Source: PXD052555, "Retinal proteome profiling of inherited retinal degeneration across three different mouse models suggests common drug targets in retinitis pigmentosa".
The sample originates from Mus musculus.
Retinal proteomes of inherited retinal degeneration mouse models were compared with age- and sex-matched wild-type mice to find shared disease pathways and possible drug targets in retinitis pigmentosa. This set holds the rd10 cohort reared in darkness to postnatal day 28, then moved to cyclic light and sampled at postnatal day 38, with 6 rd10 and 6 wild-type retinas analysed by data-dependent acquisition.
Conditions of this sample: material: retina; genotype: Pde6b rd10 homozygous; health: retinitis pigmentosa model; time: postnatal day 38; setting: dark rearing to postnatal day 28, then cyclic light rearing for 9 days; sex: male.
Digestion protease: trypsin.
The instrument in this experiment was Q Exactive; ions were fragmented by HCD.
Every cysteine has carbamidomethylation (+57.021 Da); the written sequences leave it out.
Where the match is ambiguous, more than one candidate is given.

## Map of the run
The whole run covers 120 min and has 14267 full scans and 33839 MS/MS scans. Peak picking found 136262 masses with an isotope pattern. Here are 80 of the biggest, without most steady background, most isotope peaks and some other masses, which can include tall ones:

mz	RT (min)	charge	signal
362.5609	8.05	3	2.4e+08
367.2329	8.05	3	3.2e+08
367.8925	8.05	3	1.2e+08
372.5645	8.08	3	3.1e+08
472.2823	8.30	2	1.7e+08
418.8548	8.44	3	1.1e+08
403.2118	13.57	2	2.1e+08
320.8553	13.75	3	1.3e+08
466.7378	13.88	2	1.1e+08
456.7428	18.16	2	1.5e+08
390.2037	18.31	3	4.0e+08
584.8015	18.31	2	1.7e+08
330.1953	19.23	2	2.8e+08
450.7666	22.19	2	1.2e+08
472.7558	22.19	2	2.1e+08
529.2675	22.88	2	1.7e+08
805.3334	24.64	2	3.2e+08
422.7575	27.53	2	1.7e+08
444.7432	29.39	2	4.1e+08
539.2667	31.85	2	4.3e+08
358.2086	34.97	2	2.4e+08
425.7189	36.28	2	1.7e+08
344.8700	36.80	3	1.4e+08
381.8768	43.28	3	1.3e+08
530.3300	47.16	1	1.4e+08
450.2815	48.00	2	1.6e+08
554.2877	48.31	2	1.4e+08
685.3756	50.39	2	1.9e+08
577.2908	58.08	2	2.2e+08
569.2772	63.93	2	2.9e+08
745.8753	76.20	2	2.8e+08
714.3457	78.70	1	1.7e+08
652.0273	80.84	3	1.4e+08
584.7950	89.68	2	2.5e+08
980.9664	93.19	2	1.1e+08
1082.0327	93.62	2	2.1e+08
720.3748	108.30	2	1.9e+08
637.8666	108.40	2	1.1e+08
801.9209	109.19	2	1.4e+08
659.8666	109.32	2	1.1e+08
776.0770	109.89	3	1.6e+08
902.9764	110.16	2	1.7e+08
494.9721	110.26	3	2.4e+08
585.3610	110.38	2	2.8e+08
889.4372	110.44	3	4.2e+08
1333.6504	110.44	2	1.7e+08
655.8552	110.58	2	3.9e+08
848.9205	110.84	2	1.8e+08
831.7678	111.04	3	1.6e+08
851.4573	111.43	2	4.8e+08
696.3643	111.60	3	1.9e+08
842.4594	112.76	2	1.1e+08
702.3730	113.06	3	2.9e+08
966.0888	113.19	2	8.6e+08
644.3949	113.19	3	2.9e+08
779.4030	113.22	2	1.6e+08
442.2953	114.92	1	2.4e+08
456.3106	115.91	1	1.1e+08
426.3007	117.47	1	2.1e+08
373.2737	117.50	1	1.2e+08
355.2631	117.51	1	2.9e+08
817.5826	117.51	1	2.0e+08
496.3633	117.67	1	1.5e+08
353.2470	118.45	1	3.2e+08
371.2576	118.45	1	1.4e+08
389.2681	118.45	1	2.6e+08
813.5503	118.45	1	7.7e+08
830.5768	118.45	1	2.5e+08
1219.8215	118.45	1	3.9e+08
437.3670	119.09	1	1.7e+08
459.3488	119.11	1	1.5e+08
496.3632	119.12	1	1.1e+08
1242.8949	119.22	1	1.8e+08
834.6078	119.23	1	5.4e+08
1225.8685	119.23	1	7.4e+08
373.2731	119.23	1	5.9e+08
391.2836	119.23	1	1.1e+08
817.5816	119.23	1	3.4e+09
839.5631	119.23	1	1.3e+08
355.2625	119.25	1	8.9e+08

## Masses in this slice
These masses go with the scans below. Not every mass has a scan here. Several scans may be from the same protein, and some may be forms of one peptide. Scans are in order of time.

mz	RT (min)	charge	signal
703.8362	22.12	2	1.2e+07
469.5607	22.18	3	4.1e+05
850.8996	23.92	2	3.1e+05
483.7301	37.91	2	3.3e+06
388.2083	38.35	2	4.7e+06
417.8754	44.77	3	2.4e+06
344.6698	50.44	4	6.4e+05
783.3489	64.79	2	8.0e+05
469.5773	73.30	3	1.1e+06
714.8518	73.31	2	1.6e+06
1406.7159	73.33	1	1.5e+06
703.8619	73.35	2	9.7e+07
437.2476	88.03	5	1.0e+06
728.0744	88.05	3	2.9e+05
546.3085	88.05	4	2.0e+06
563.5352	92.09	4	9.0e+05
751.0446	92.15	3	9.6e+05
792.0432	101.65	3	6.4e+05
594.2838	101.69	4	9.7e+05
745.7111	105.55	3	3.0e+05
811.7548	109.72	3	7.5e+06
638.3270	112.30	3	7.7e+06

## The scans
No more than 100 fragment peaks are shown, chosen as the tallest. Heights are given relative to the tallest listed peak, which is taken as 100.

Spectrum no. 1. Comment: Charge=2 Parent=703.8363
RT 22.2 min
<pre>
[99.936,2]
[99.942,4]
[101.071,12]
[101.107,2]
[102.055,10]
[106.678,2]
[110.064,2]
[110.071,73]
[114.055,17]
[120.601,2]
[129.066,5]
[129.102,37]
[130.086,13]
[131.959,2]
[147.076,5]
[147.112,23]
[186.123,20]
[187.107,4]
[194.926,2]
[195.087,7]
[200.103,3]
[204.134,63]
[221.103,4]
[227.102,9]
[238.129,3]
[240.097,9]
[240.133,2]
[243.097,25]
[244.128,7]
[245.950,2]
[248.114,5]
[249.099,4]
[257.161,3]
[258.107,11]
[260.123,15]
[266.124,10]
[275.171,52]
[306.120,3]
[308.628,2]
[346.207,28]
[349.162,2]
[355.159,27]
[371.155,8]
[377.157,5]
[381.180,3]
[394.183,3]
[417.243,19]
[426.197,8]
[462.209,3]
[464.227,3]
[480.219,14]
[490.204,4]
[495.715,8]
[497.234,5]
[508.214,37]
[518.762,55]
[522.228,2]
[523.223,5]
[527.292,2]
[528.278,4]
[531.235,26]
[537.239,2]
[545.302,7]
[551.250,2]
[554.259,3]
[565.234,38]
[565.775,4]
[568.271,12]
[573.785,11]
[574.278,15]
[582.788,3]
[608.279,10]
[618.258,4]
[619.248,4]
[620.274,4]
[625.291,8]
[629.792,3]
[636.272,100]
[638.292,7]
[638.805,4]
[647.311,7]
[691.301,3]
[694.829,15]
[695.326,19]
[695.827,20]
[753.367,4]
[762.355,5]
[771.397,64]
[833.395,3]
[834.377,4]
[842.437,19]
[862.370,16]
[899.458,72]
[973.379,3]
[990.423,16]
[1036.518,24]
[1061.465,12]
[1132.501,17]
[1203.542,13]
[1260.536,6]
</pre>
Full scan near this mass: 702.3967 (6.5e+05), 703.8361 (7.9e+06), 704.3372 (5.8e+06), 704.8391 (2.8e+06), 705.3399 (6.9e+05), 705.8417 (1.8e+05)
Rank 1: [Acetyl]-AEQHGAPEQAAAGK (confidence 0.99)
Ions assigned:
101.071: Q immonium
101.107: K immonium
102.055: E immonium
110.071: H immonium
114.055: b1
129.066: internal-GA
129.102: y1-H2O
130.086: y1-NH3
147.112: y1
186.123: y2-H2O
187.107: y2-NH3
195.087: internal-HG
200.103: internal-QA
204.134: y2
227.102: internal-PE
238.129: internal-QH-CO
240.097: internal-EQ-H2O
243.097: b2
257.161: y3-H2O
258.107: internal-EQ
266.124: internal-QH
275.171: y3
346.207: y4
355.159: internal-PEQ
371.155: b3
394.183: internal-QHGA
417.243: y5
426.197: internal-APEQ
480.219: a4
490.204: b4-H2O
495.715: b9(2+)
497.234: internal-PEQAA
508.214: b4
518.762: y11(2+)
522.228: b10-H2O(2+)
528.278: y6-NH3
531.235: b10(2+)
537.239: a5
545.302: y6
565.234: b5
568.271: internal-PEQAAA
573.785: y12-H2O(2+)
574.278: y12-NH3(2+)
582.788: y12(2+)
608.279: a6
618.258: b6-H2O
619.248: b6-NH3
636.272: b6
638.805: y13-NH3(2+)
647.311: y13(2+)
694.829: p-H2O(2+)
695.326: p-NH3(2+)
695.827: p-NH3(2+) 13C
771.397: y8
834.377: a8
842.437: y9
862.370: b8
899.458: y10
990.423: b9
1036.518: y11
1061.465: b10
1132.501: b11
1203.542: b12

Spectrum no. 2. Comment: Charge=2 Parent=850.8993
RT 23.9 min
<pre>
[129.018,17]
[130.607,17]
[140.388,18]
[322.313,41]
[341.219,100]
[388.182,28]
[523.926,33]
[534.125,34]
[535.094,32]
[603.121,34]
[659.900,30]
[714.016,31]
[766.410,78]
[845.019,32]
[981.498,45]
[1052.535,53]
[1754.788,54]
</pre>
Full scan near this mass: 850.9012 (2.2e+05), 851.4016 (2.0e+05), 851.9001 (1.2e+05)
Rank 1: ATSGACTASQPQEAPPK (confidence 0.90)
Ions assigned:
341.219: y3
388.182: b5
766.410: y7
981.498: y9
1052.535: y10

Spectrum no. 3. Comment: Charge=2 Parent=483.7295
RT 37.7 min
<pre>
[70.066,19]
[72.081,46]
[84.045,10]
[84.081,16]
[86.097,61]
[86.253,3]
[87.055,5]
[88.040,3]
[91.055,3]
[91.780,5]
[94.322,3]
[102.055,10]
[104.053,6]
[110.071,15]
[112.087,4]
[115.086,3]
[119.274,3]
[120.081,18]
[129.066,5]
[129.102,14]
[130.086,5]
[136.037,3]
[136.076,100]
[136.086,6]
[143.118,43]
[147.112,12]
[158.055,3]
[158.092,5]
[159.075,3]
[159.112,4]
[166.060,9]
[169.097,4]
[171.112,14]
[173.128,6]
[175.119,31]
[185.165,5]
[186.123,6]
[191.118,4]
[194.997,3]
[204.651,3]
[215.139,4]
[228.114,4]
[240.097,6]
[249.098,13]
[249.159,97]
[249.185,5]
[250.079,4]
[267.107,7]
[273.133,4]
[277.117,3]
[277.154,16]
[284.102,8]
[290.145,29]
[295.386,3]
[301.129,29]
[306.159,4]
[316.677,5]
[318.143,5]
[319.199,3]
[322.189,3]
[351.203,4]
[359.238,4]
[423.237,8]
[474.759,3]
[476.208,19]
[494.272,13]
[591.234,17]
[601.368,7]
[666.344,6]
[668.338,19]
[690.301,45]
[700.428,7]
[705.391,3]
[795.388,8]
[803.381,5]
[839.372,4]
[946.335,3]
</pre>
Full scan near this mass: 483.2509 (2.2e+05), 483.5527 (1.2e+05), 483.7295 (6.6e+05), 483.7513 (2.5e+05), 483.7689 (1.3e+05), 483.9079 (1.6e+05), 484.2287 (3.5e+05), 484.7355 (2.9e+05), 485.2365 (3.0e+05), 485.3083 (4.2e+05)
Rank 1: YIVDADDR (confidence 0.99)
Ions assigned:
72.081: V immonium
86.097: L/I immonium
88.040: D immonium
112.087: R-NH3 immonium
136.076: Y immonium
158.092: y1-NH3
175.119: y1
249.159: a2
277.154: b2
290.145: y2
476.208: y4
591.234: y5
690.301: y6
803.381: y7

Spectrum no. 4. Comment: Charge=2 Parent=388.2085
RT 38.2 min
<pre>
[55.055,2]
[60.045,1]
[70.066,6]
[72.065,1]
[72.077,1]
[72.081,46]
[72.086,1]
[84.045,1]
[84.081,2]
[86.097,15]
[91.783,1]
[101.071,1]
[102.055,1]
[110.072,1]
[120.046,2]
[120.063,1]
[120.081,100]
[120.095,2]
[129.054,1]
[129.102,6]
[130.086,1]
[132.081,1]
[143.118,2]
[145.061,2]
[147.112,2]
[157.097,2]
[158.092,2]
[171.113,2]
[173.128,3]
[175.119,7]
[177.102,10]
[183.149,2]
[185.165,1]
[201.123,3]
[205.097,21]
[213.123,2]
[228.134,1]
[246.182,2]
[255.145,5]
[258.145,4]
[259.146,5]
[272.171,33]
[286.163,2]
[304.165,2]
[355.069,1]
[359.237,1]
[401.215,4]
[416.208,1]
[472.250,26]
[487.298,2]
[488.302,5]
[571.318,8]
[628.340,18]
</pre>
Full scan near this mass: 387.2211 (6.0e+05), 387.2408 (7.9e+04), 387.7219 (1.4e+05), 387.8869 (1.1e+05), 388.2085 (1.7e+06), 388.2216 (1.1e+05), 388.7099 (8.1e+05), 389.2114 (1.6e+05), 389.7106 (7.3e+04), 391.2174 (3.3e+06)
Rank 1: FGVAEPR (confidence 0.99)
Ions assigned:
70.066: P immonium
72.081: V immonium
84.045: E-H2O immonium
102.055: E immonium
120.081: F immonium
129.102: internal-GV-CO
143.118: internal-VA-CO
157.097: internal-GV
158.092: y1-NH3
171.113: internal-VA
175.119: y1
177.102: a2
205.097: b2
228.134: internal-GVA
255.145: y2-NH3
272.171: y2
286.163: y5(2+)
304.165: b3
401.215: y3
472.250: y4
571.318: y5
628.340: y6

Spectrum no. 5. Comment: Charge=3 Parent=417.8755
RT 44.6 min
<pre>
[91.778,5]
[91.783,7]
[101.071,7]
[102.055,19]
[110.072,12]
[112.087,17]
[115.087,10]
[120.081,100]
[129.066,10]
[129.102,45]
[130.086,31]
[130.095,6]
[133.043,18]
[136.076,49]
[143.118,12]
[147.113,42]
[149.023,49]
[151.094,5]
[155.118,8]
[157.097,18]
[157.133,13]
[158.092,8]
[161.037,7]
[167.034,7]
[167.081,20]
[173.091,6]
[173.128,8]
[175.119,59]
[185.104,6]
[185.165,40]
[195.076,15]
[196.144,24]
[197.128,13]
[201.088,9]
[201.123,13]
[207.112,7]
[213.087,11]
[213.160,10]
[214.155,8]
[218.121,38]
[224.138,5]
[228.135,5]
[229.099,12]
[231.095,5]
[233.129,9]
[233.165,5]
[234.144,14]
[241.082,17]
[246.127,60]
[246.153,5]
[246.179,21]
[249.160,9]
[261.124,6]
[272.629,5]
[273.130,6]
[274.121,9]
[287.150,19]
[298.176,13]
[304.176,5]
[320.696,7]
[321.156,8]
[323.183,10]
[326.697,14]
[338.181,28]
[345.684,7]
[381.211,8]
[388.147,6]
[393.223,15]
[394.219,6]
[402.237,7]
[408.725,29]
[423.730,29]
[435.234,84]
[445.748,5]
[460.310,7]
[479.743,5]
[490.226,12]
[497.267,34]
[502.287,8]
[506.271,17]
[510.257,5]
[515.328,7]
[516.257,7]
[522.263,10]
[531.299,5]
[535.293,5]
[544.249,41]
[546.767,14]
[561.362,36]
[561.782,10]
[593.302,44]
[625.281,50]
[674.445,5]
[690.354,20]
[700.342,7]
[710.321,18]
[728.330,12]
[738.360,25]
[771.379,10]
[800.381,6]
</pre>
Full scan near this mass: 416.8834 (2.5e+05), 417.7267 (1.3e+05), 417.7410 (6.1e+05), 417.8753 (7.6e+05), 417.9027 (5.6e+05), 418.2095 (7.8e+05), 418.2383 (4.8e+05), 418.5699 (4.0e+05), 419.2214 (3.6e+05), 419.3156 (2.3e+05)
Rank 1: EEFRPSAPYR (confidence 0.99)
Ions assigned:
102.055: a1
112.087: R-NH3 immonium
120.081: F immonium
136.076: Y immonium
158.092: y1-NH3
175.119: y1
218.121: y3(2+)
231.095: a2
241.082: b2-H2O
272.629: b4-H2O(2+)
321.156: y2-NH3
338.181: y2
345.684: y6(2+)
388.147: b3-H2O
423.730: y7(2+)
435.234: y3
497.267: y8(2+)
506.271: y4
544.249: b4-H2O
561.782: y9(2+)
593.302: y5
690.354: y6
728.330: b6-H2O

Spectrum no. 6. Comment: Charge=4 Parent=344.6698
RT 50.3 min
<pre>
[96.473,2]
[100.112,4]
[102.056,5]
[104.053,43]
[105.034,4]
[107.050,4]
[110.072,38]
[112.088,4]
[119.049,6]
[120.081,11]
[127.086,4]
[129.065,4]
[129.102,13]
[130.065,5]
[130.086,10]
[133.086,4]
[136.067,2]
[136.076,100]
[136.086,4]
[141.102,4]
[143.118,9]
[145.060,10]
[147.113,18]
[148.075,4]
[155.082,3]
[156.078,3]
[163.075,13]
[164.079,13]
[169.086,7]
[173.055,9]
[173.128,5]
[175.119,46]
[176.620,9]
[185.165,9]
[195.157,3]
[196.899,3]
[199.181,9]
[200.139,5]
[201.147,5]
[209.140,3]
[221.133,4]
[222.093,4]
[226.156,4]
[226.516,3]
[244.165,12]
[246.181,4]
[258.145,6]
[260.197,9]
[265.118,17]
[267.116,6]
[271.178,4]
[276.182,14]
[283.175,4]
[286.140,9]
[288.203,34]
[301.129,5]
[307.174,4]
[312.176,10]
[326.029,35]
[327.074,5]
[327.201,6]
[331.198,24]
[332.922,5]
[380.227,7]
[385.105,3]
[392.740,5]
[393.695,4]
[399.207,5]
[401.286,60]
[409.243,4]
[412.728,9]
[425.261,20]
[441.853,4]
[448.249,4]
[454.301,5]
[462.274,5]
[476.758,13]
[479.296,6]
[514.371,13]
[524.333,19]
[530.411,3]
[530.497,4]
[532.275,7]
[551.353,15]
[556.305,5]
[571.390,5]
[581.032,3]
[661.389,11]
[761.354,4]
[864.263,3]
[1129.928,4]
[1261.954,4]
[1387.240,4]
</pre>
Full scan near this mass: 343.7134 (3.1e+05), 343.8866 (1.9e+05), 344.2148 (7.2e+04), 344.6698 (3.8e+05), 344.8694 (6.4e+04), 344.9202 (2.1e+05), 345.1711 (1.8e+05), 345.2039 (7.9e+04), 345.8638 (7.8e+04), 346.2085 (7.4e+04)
Rank 1: MYEGAYHVLHR (confidence 0.99)
Ions assigned:
102.056: E immonium
104.053: M immonium
110.072: H immonium
112.088: R-NH3 immonium
136.076: Y immonium
175.119: y1
221.133: y5(3+)
267.116: a2
312.176: y2
331.198: y5(2+)
412.728: y6(2+)
425.261: y3
448.249: y7(2+)
476.758: y8(2+)
524.333: y4
532.275: y9-H2O(2+)
661.389: y5

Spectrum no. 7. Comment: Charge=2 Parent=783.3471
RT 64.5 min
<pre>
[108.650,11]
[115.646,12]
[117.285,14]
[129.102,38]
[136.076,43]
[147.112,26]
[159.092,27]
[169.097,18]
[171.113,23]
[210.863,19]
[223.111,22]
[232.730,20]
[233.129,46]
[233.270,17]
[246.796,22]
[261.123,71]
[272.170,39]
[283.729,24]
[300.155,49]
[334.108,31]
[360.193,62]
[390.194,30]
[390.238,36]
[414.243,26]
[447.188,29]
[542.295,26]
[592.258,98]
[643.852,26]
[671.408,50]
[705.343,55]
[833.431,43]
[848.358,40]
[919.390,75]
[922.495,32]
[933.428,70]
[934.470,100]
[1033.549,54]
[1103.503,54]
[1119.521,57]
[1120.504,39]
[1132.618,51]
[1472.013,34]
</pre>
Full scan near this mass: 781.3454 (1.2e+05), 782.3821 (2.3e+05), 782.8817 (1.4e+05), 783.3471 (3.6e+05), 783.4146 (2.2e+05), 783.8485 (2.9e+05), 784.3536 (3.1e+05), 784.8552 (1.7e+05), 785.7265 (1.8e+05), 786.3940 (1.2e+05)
Rank 1: LGEM[Oxidation]WNNLSDNEK (confidence 0.99)
Ions assigned:
129.102: y1-H2O
147.112: y1
159.092: W immonium
171.113: b2
300.155: b3
334.108: internal-GEM[Oxidation]
390.194: y3
447.188: b4
592.258: y5
705.343: y6
933.428: y8

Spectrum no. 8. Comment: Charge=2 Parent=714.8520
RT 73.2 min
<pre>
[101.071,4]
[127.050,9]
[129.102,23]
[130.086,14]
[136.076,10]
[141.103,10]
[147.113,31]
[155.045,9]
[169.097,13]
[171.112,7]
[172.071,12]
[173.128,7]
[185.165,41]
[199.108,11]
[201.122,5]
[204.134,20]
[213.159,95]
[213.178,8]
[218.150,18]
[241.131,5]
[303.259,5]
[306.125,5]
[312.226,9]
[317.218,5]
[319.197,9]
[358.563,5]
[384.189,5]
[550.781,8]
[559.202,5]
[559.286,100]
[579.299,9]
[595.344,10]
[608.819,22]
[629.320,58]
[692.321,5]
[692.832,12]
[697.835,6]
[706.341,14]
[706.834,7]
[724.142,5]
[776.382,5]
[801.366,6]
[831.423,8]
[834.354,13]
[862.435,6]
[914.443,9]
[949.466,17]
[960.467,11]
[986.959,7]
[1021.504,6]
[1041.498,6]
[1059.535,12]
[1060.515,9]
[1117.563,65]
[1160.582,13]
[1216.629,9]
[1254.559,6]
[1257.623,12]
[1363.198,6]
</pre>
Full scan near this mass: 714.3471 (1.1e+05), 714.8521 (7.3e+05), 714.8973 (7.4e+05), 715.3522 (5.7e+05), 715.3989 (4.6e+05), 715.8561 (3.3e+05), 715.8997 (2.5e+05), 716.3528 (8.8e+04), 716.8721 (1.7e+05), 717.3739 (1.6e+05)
Rank 1: GNPTVEVDLYTAK with a sodium ion in place of a proton (+21.982 Da); the site is not settled (confidence 0.90)
Ions assigned:
129.102: y1-H2O
130.086: y1-NH3
136.076: Y immonium
147.113: y1
155.045: b2-NH3
172.071: b2
201.122: y2-NH3
218.150: y2
241.131: a3
319.197: y3
595.344: y5
629.320: y11(2+)
706.341: p-NH3(2+)
831.423: y7
834.354: b8
960.467: y8
1059.535: y9
1160.582: y10
1257.623: y11

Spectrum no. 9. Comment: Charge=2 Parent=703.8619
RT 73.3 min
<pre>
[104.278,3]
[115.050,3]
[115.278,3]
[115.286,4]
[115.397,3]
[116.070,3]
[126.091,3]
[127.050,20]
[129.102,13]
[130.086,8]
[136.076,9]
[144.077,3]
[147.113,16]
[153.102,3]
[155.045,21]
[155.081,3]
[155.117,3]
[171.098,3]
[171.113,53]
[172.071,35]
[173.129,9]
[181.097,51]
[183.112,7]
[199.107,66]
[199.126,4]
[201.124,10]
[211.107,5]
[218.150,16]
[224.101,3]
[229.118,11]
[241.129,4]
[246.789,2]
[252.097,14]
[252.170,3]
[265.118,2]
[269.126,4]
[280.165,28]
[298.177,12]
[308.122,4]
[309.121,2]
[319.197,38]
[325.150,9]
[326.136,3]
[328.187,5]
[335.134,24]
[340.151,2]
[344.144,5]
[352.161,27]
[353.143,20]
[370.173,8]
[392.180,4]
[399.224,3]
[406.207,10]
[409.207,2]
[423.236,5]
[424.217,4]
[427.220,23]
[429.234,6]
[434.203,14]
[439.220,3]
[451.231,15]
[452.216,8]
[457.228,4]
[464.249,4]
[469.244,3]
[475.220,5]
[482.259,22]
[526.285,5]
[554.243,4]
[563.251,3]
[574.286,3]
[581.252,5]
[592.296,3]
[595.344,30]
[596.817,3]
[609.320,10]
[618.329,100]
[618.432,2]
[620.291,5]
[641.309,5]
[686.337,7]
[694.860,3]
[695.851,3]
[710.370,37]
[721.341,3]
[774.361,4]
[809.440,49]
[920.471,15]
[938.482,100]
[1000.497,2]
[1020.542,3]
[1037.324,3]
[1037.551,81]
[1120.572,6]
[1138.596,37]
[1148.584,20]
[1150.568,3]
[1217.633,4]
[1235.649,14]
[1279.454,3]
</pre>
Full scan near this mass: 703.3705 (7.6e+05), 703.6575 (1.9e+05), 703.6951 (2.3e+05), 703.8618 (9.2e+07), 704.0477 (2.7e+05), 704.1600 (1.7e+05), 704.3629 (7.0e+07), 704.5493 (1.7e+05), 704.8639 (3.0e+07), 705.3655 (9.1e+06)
Relative to scan 8, this peptide measures about 21.98 Da lighter. The peaks in common include that scan's b2, y1, y2, y3 and y5. Moved by the same mass: that scan's y7 to 809.440, y8 to 938.482, y9 to 1037.551, y10 to 1138.596, y11 to 1235.649.
Rank 1: GNPTVEVDLYTAK (confidence 0.99)
Ions assigned:
129.102: y1-H2O
130.086: y1-NH3
136.076: Y immonium
144.077: a2
147.113: y1
155.045: b2-NH3
171.113: internal-PT-CO
172.071: b2
181.097: internal-PT-H2O
199.107: internal-PT
201.124: y2-NH3
211.107: internal-VE-H2O
218.150: y2
229.118: internal-VE
241.129: a3
252.097: b3-NH3
265.118: internal-YT
269.126: b3
280.165: internal-PTV-H2O
298.177: internal-PTV
319.197: y3
326.136: internal-EVD-H2O
328.187: internal-VEV
344.144: internal-EVD
352.161: b4-H2O
353.143: b4-NH3
370.173: b4
392.180: internal-DLY
427.220: internal-PTVE
429.234: internal-TVEV
451.231: b5-H2O
452.216: b5-NH3
457.228: internal-EVDL
464.249: y4-H2O
469.244: b5
482.259: y4
526.285: internal-PTVEV
581.252: b6-NH3
595.344: y5
609.320: y11-H2O(2+)
618.329: y11(2+)
641.309: internal-PTVEVD
694.860: p-H2O(2+)
710.370: y6
809.440: y7
920.471: y8-H2O
938.482: y8
1037.551: y9
1138.596: y10
1217.633: y11-H2O
1235.649: y11

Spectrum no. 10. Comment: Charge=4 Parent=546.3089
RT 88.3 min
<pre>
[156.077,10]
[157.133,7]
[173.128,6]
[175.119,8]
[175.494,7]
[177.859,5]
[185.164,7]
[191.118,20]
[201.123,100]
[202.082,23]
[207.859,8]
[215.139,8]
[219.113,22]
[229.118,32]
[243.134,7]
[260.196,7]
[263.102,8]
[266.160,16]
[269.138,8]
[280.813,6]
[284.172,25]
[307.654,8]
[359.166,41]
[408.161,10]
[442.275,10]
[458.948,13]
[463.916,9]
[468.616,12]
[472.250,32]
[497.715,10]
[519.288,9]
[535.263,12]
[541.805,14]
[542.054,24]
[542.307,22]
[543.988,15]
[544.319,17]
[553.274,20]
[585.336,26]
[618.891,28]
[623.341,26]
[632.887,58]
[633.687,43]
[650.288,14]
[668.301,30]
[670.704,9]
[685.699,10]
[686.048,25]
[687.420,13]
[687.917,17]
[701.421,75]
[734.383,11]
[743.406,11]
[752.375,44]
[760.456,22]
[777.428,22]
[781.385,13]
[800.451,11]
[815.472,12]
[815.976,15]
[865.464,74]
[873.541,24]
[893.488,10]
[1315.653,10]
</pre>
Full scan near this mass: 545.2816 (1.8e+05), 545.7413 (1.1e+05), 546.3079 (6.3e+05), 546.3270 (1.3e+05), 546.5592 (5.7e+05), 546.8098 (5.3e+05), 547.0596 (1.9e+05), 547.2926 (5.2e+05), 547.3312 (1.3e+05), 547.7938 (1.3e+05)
Rank 1: RSDILLSLRPLHIDGPDHK (confidence 0.90)
Ions assigned:
266.160: y2-H2O
284.172: y2
359.166: b3
472.250: b4
535.263: y5-H2O
541.805: p-H2O(4+)
542.054: p-NH3(4+)
542.307: p-NH3(4+) 13C
543.988: b14(3+)
544.319: b14(3+) 13C
553.274: y5
585.336: b5
632.887: b11(2+)
633.687: b17(3+)
650.288: y6-H2O
668.301: y6
701.421: b12(2+)
734.383: y13-NH3(2+)
781.385: y7
815.472: b14(2+)
815.976: b14(2+) 13C

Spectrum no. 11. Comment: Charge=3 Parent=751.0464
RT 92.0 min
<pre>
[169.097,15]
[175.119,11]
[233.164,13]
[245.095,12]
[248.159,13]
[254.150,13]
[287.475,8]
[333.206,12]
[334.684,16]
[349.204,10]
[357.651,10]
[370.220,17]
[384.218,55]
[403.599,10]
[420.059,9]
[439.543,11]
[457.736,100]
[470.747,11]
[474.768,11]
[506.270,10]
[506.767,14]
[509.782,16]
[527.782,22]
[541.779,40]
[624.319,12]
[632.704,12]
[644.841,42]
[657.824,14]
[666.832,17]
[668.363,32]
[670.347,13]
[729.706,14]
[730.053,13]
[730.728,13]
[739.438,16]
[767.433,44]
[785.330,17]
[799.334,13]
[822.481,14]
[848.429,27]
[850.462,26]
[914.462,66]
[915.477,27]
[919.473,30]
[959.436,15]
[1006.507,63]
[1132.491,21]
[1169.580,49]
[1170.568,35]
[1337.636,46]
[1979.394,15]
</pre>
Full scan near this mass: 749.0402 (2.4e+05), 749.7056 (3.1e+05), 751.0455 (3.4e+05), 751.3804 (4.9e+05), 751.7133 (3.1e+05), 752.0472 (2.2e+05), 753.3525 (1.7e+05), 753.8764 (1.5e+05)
Rank 1: HRGFLGVM[Oxidation]PAYSAAEDALTTK (confidence 0.99)
Ions assigned:
169.097: internal-PA
245.095: internal-M[Oxidation]P
248.159: y2
334.684: b6(2+)
349.204: y3
384.218: b7(2+)
457.736: b8(2+)
506.270: b9(2+)
541.779: b10(2+)
657.824: b12-H2O(2+)
666.832: b12(2+)
668.363: b6
729.706: p-CH4SO(3+)
739.438: a7
767.433: b7
848.429: y8
850.462: b8-CH4SO
914.462: b8
919.473: y9
1006.507: y10
1169.580: y11
1337.636: y13

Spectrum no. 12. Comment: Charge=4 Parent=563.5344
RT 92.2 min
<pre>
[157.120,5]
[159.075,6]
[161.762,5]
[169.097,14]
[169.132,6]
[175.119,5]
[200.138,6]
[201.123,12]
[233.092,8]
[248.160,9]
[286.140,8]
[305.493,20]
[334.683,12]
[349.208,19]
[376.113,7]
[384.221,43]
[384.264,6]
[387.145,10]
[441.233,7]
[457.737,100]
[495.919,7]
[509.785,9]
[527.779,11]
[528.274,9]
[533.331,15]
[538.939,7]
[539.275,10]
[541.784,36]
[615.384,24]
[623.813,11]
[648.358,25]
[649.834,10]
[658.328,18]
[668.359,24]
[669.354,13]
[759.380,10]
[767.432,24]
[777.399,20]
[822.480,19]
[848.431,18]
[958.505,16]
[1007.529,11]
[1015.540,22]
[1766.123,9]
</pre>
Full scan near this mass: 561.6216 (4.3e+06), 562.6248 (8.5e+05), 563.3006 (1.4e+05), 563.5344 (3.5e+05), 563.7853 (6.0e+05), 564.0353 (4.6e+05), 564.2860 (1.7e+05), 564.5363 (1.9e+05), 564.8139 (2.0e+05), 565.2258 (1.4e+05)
The same neutral mass as scan 11, in a different charge state and at about the same time. Recurring here: scan 11's b6(2+), b7, b7(2+), b8(2+), b10(2+), y2, y3 and y8.
Rank 1: HRGFLGVM[Oxidation]PAYSAAEDALTTK (confidence 0.99)
Ions assigned:
159.075: internal-SA
169.097: internal-PA
248.160: y2
305.493: b8(3+)
334.683: b6(2+)
349.208: y3
384.221: b7(2+)
457.737: b8(2+)
533.331: y5
541.784: b10(2+)
648.358: y6
658.328: b12-NH3(2+)
668.359: b6
759.380: y7-H2O
767.432: b7
777.399: y7
848.431: y8

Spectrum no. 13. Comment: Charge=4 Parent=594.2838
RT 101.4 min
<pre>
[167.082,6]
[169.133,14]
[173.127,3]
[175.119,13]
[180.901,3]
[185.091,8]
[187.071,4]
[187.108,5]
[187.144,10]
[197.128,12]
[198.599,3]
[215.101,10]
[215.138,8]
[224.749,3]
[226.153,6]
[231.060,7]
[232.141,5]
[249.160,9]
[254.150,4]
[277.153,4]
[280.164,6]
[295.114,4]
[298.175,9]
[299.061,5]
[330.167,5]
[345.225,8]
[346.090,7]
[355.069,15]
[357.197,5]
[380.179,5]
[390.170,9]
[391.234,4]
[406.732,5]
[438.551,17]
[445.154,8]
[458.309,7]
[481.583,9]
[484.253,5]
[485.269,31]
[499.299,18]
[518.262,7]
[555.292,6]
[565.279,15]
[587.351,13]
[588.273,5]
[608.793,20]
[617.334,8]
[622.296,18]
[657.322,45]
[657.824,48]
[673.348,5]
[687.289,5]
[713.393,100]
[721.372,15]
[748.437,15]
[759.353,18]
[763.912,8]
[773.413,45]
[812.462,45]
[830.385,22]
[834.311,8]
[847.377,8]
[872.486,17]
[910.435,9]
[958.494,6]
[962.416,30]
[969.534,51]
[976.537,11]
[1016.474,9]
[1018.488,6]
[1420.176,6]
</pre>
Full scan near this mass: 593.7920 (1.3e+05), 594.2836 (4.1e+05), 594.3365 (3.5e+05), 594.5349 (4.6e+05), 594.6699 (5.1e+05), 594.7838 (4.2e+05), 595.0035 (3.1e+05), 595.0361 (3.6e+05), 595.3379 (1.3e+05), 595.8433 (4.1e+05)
Rank 1: KM[Oxidation]EIVDDDVPSLWAHGFQDR (confidence 0.99)
Ions assigned:
175.119: y1
280.164: internal-PSL-H2O
298.175: internal-PSL
346.090: internal-DDD
380.179: y6(2+)
390.170: internal-M[Oxidation]EI
438.551: y11(3+)
445.154: internal-VDDD
484.253: internal-PSLW
518.262: b4
555.292: internal-PSLWA
565.279: y4
608.793: y10(2+)
617.334: b5
622.296: y5
657.322: y11(2+)
657.824: y11(2+) 13C
759.353: y6
830.385: y7
847.377: b7
962.416: b8
1016.474: y8
Probable co-eluting peptide: RTGAIVDVPVGEELLGR (3+), giving y2 232.141, y3 345.225, y4 458.309, b5 499.299, y5 587.351, b7 713.393, y7 773.413, b8 812.462, y8 872.486, y9 969.534

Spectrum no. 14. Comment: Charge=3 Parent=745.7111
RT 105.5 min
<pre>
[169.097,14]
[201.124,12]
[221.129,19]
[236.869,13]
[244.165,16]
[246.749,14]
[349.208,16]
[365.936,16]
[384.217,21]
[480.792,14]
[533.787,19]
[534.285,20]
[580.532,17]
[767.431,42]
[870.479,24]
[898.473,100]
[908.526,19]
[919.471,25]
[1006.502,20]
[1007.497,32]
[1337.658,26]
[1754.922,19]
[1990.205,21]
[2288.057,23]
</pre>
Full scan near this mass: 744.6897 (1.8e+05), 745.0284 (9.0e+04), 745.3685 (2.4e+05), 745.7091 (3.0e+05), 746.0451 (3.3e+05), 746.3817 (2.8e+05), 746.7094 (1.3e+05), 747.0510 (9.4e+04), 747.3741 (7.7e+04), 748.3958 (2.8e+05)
Relative to scan 12, the neutral mass is about 16.00 Da lighter. Recurring here: scan 12's b7, b7(2+) and y3. Moved by the same mass, divided by the ion's charge: scan 12's b10(2+) to 533.787.
Rank 1: HRGFLGVMPAYSAAEDALTTK (confidence 0.90)
Ions assigned:
169.097: internal-PA
349.208: y3
384.217: b7(2+)
533.787: b10(2+)
534.285: b10(2+) 13C
767.431: b7
870.479: a8
898.473: b8
919.471: y9
1006.502: y10
1337.658: y13

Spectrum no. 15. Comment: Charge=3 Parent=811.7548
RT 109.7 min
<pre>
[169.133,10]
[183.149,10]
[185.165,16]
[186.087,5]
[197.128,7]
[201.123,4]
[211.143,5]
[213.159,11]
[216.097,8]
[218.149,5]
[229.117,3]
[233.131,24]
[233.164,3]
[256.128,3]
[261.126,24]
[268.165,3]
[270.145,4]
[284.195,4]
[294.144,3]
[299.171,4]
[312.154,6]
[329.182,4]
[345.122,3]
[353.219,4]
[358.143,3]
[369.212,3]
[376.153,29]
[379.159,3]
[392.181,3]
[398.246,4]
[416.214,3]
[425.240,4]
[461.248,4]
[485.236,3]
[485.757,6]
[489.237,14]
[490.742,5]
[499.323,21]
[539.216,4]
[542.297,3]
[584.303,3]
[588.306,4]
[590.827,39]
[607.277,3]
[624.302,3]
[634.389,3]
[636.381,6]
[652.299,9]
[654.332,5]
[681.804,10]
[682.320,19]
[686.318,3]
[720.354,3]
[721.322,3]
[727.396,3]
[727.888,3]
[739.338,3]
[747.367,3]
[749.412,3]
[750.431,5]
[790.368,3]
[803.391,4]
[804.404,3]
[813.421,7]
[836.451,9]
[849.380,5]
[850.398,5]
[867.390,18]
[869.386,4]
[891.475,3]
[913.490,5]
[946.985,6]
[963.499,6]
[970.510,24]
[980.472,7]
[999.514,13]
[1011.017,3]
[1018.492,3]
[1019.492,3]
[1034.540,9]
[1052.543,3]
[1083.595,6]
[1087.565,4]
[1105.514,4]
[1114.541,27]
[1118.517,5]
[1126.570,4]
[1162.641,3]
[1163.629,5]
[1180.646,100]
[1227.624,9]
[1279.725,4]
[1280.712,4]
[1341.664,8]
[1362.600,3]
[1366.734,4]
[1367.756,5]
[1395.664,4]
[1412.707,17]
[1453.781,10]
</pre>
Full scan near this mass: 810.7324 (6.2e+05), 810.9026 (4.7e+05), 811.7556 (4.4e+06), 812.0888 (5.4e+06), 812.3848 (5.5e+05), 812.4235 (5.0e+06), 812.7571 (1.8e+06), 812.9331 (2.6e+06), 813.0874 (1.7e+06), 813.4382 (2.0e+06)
Rank 1: M[Oxidation]LDLYSQISSVPIGYNHPALAK (confidence 0.99)
Ions assigned:
183.149: internal-PI-CO
197.128: b2-CH4SO
201.123: y2-NH3
211.143: internal-PI
216.097: internal-SQ
218.149: y2
229.117: internal-LD
233.131: a2
261.126: b2
268.165: internal-PIG
312.154: b3-CH4SO
329.182: internal-SQI
353.219: internal-PALA
358.143: b3-H2O
376.153: b3
379.159: internal-YSQ
392.181: internal-DLY
416.214: internal-SQIS
425.240: b4-CH4SO
485.757: y9(2+)
489.237: b4
499.323: y5
542.297: y10(2+)
588.306: b5-CH4SO
590.827: y11(2+)
624.302: a5
636.381: y6
652.299: b5
721.322: b6-H2O
727.396: y14(2+)
739.338: b6
750.431: y7
803.391: b7-CH4SO
849.380: b7-H2O
867.390: b7
891.475: y17(2+)
913.490: y8
970.510: y9
980.472: b8
1083.595: y10
1163.629: y11-NH3
1180.646: y11
1279.725: y12
1366.734: y13
1453.781: y14

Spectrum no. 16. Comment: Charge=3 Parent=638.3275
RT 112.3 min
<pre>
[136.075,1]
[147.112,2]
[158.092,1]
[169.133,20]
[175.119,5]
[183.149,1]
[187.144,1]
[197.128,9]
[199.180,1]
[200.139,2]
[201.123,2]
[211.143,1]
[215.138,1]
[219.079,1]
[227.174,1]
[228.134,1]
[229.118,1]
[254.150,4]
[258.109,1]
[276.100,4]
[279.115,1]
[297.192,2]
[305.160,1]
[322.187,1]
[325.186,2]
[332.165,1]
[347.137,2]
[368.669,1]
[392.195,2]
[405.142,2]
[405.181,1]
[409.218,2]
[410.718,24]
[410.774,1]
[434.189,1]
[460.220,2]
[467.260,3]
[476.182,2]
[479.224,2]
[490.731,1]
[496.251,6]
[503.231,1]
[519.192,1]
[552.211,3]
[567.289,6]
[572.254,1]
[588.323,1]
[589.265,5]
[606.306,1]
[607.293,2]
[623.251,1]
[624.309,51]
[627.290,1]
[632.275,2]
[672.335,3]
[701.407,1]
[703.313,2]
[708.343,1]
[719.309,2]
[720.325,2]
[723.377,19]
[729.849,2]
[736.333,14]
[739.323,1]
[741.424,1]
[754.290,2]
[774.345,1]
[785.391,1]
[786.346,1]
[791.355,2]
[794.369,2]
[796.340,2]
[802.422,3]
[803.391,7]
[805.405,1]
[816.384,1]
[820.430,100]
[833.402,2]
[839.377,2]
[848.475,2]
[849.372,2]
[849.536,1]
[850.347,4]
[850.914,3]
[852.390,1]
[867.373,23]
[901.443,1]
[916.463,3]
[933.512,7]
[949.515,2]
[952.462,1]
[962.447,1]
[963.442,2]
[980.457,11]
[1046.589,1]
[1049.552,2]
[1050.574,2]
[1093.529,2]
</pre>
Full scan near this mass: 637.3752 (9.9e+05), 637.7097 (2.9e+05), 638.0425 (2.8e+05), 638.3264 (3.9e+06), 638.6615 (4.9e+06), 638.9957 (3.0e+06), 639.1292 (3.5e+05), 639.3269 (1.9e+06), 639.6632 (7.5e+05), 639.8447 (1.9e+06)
Rank 1: LAM[Oxidation]QEFMILPVGASSFR (confidence 0.99)
Ions assigned:
158.092: y1-NH3
169.133: internal-PV-CO
175.119: y1
183.149: internal-LP-CO
197.128: internal-PV
199.180: internal-IL-CO
211.143: internal-LP
219.079: internal-AM[Oxidation]
227.174: internal-IL
228.134: internal-VGA
254.150: internal-PVG
258.109: internal-QE
276.100: internal-M[Oxidation]Q
279.115: internal-FM
305.160: y2-NH3
322.187: y2
325.186: internal-PVGA
332.165: b3
347.137: internal-AM[Oxidation]Q
392.195: y3-NH3
405.142: internal-M[Oxidation]QE
409.218: y3
410.718: y8(2+)
460.220: b4
467.260: y9(2+)
476.182: internal-AM[Oxidation]QE
479.224: y4-NH3
496.251: y4
552.211: internal-M[Oxidation]QEF
567.289: y5
589.265: b5
624.309: y6
672.335: b6-CH4SO
719.309: b6-NH3
723.377: y7
736.333: b6
802.422: y8-H2O
820.430: y8
839.377: a7
850.347: b7-NH3
867.373: b7
916.463: b8-CH4SO
933.512: y9
952.462: a8
962.447: b8-H2O
980.457: b8
1046.589: y10

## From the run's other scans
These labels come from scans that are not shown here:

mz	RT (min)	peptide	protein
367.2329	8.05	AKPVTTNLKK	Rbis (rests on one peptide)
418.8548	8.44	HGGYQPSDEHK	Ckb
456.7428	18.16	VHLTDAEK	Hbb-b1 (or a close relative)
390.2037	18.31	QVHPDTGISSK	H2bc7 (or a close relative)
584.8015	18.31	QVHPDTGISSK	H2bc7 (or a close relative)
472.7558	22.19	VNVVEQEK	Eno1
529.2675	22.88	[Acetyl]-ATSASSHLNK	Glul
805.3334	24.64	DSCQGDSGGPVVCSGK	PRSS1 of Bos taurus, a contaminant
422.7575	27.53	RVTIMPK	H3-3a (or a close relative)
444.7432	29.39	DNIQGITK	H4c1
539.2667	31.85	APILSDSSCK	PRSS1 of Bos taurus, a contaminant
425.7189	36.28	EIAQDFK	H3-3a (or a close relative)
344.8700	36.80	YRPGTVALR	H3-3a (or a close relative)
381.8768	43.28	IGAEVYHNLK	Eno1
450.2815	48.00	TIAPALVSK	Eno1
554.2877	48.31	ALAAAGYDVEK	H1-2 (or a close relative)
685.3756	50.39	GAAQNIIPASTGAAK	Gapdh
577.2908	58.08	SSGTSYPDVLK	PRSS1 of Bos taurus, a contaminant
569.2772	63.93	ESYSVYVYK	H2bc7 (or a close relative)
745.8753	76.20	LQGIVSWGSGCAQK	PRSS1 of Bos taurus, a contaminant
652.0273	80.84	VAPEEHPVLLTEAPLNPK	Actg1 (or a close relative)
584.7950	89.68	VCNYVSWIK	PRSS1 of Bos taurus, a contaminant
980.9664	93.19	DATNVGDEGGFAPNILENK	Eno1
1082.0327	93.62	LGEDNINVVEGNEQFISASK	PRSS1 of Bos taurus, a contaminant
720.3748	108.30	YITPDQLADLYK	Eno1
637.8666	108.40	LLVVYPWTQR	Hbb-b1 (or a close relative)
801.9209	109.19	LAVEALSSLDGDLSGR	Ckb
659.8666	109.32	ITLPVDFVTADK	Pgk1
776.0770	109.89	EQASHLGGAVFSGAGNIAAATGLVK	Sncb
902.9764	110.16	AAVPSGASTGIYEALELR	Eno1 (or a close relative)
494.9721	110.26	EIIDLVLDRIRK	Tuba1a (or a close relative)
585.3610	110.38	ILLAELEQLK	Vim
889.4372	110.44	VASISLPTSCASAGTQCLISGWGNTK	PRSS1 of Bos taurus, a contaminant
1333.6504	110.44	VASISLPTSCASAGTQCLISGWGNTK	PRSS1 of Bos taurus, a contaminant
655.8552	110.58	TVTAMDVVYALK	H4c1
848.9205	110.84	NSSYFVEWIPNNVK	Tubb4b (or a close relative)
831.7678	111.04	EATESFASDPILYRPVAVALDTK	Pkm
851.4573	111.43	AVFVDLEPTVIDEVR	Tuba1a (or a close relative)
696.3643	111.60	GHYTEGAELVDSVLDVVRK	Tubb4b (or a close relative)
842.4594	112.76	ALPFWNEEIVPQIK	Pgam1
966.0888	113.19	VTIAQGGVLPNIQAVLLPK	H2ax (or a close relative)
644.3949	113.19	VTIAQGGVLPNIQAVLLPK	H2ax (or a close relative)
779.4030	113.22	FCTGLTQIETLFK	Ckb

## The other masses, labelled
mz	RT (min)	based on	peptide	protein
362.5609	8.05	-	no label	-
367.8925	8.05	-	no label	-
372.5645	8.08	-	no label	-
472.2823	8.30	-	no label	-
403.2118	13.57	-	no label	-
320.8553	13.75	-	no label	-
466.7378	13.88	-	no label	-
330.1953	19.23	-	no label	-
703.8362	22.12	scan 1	[Acetyl]-AEQHGAPEQAAAGK	Crybb3
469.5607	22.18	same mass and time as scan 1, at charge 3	[Acetyl]-AEQHGAPEQAAAGK	Crybb3
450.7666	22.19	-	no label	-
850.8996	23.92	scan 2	ATSGACTASQPQEAPPK	Clptm1
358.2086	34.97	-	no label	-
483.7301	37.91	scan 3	YIVDADDR	Bsg
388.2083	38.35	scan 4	FGVAEPR	Cox6c
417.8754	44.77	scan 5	EEFRPSAPYR	Abat
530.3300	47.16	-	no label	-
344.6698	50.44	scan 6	MYEGAYHVLHR	Mgll
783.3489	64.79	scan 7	LGEM[Oxidation]WNNLSDNEK	Hmgb3
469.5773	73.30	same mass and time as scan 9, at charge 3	GNPTVEVDLYTAK	Eno1 (or a close relative)
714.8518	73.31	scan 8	GNPTVEVDLYTAK with a sodium ion in place of a proton (+21.982 Da); the site is not settled	Eno1 (or a close relative)
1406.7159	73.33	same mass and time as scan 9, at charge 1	GNPTVEVDLYTAK	Eno1 (or a close relative)
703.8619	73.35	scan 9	GNPTVEVDLYTAK	Eno1 (or a close relative)
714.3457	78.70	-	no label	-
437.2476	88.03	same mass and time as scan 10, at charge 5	RSDILLSLRPLHIDGPDHK	Crybb3
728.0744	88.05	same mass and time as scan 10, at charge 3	RSDILLSLRPLHIDGPDHK	Crybb3
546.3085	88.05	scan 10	RSDILLSLRPLHIDGPDHK	Crybb3
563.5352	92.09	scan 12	HRGFLGVM[Oxidation]PAYSAAEDALTTK	Crym
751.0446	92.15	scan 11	HRGFLGVM[Oxidation]PAYSAAEDALTTK	Crym
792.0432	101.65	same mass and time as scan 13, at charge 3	KM[Oxidation]EIVDDDVPSLWAHGFQDR	Crybb3
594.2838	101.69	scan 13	KM[Oxidation]EIVDDDVPSLWAHGFQDR	Crybb3
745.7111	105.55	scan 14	HRGFLGVMPAYSAAEDALTTK	Crym
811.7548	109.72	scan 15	M[Oxidation]LDLYSQISSVPIGYNHPALAK	Abat
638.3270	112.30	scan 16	LAM[Oxidation]QEFMILPVGASSFR	Eno1
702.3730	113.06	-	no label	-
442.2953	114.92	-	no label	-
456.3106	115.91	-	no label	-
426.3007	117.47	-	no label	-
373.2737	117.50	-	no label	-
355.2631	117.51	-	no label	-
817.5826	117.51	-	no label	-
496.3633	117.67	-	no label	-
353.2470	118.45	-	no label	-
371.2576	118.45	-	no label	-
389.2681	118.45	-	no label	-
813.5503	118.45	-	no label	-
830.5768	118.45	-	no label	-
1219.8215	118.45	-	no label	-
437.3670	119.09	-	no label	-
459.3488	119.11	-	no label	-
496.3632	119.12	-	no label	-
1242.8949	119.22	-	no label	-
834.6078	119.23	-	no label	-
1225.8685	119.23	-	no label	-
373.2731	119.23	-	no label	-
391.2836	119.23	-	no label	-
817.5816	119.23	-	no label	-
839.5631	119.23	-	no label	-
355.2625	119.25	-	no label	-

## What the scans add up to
- Scans 1, 10 and 13: 3 peptides of Beta-crystallin B3 (Crybb3, Q9JJU9). These scans cover residues 2-15, 97-115 and 128-147 of its 211 residues.
- Scans 5 and 15: 2 peptides of 4-aminobutyrate aminotransferase, mitochondrial (Abat, P61922). These scans cover residues 93-114 and 368-377 of its 500 residues.
- Scans 8, 9 and 16: 2 peptides of Alpha-enolase (Eno1, P17182). These scans cover residues 16-28 and 163-179 of its 434 residues. 1 of the peptides could also come from a close relative.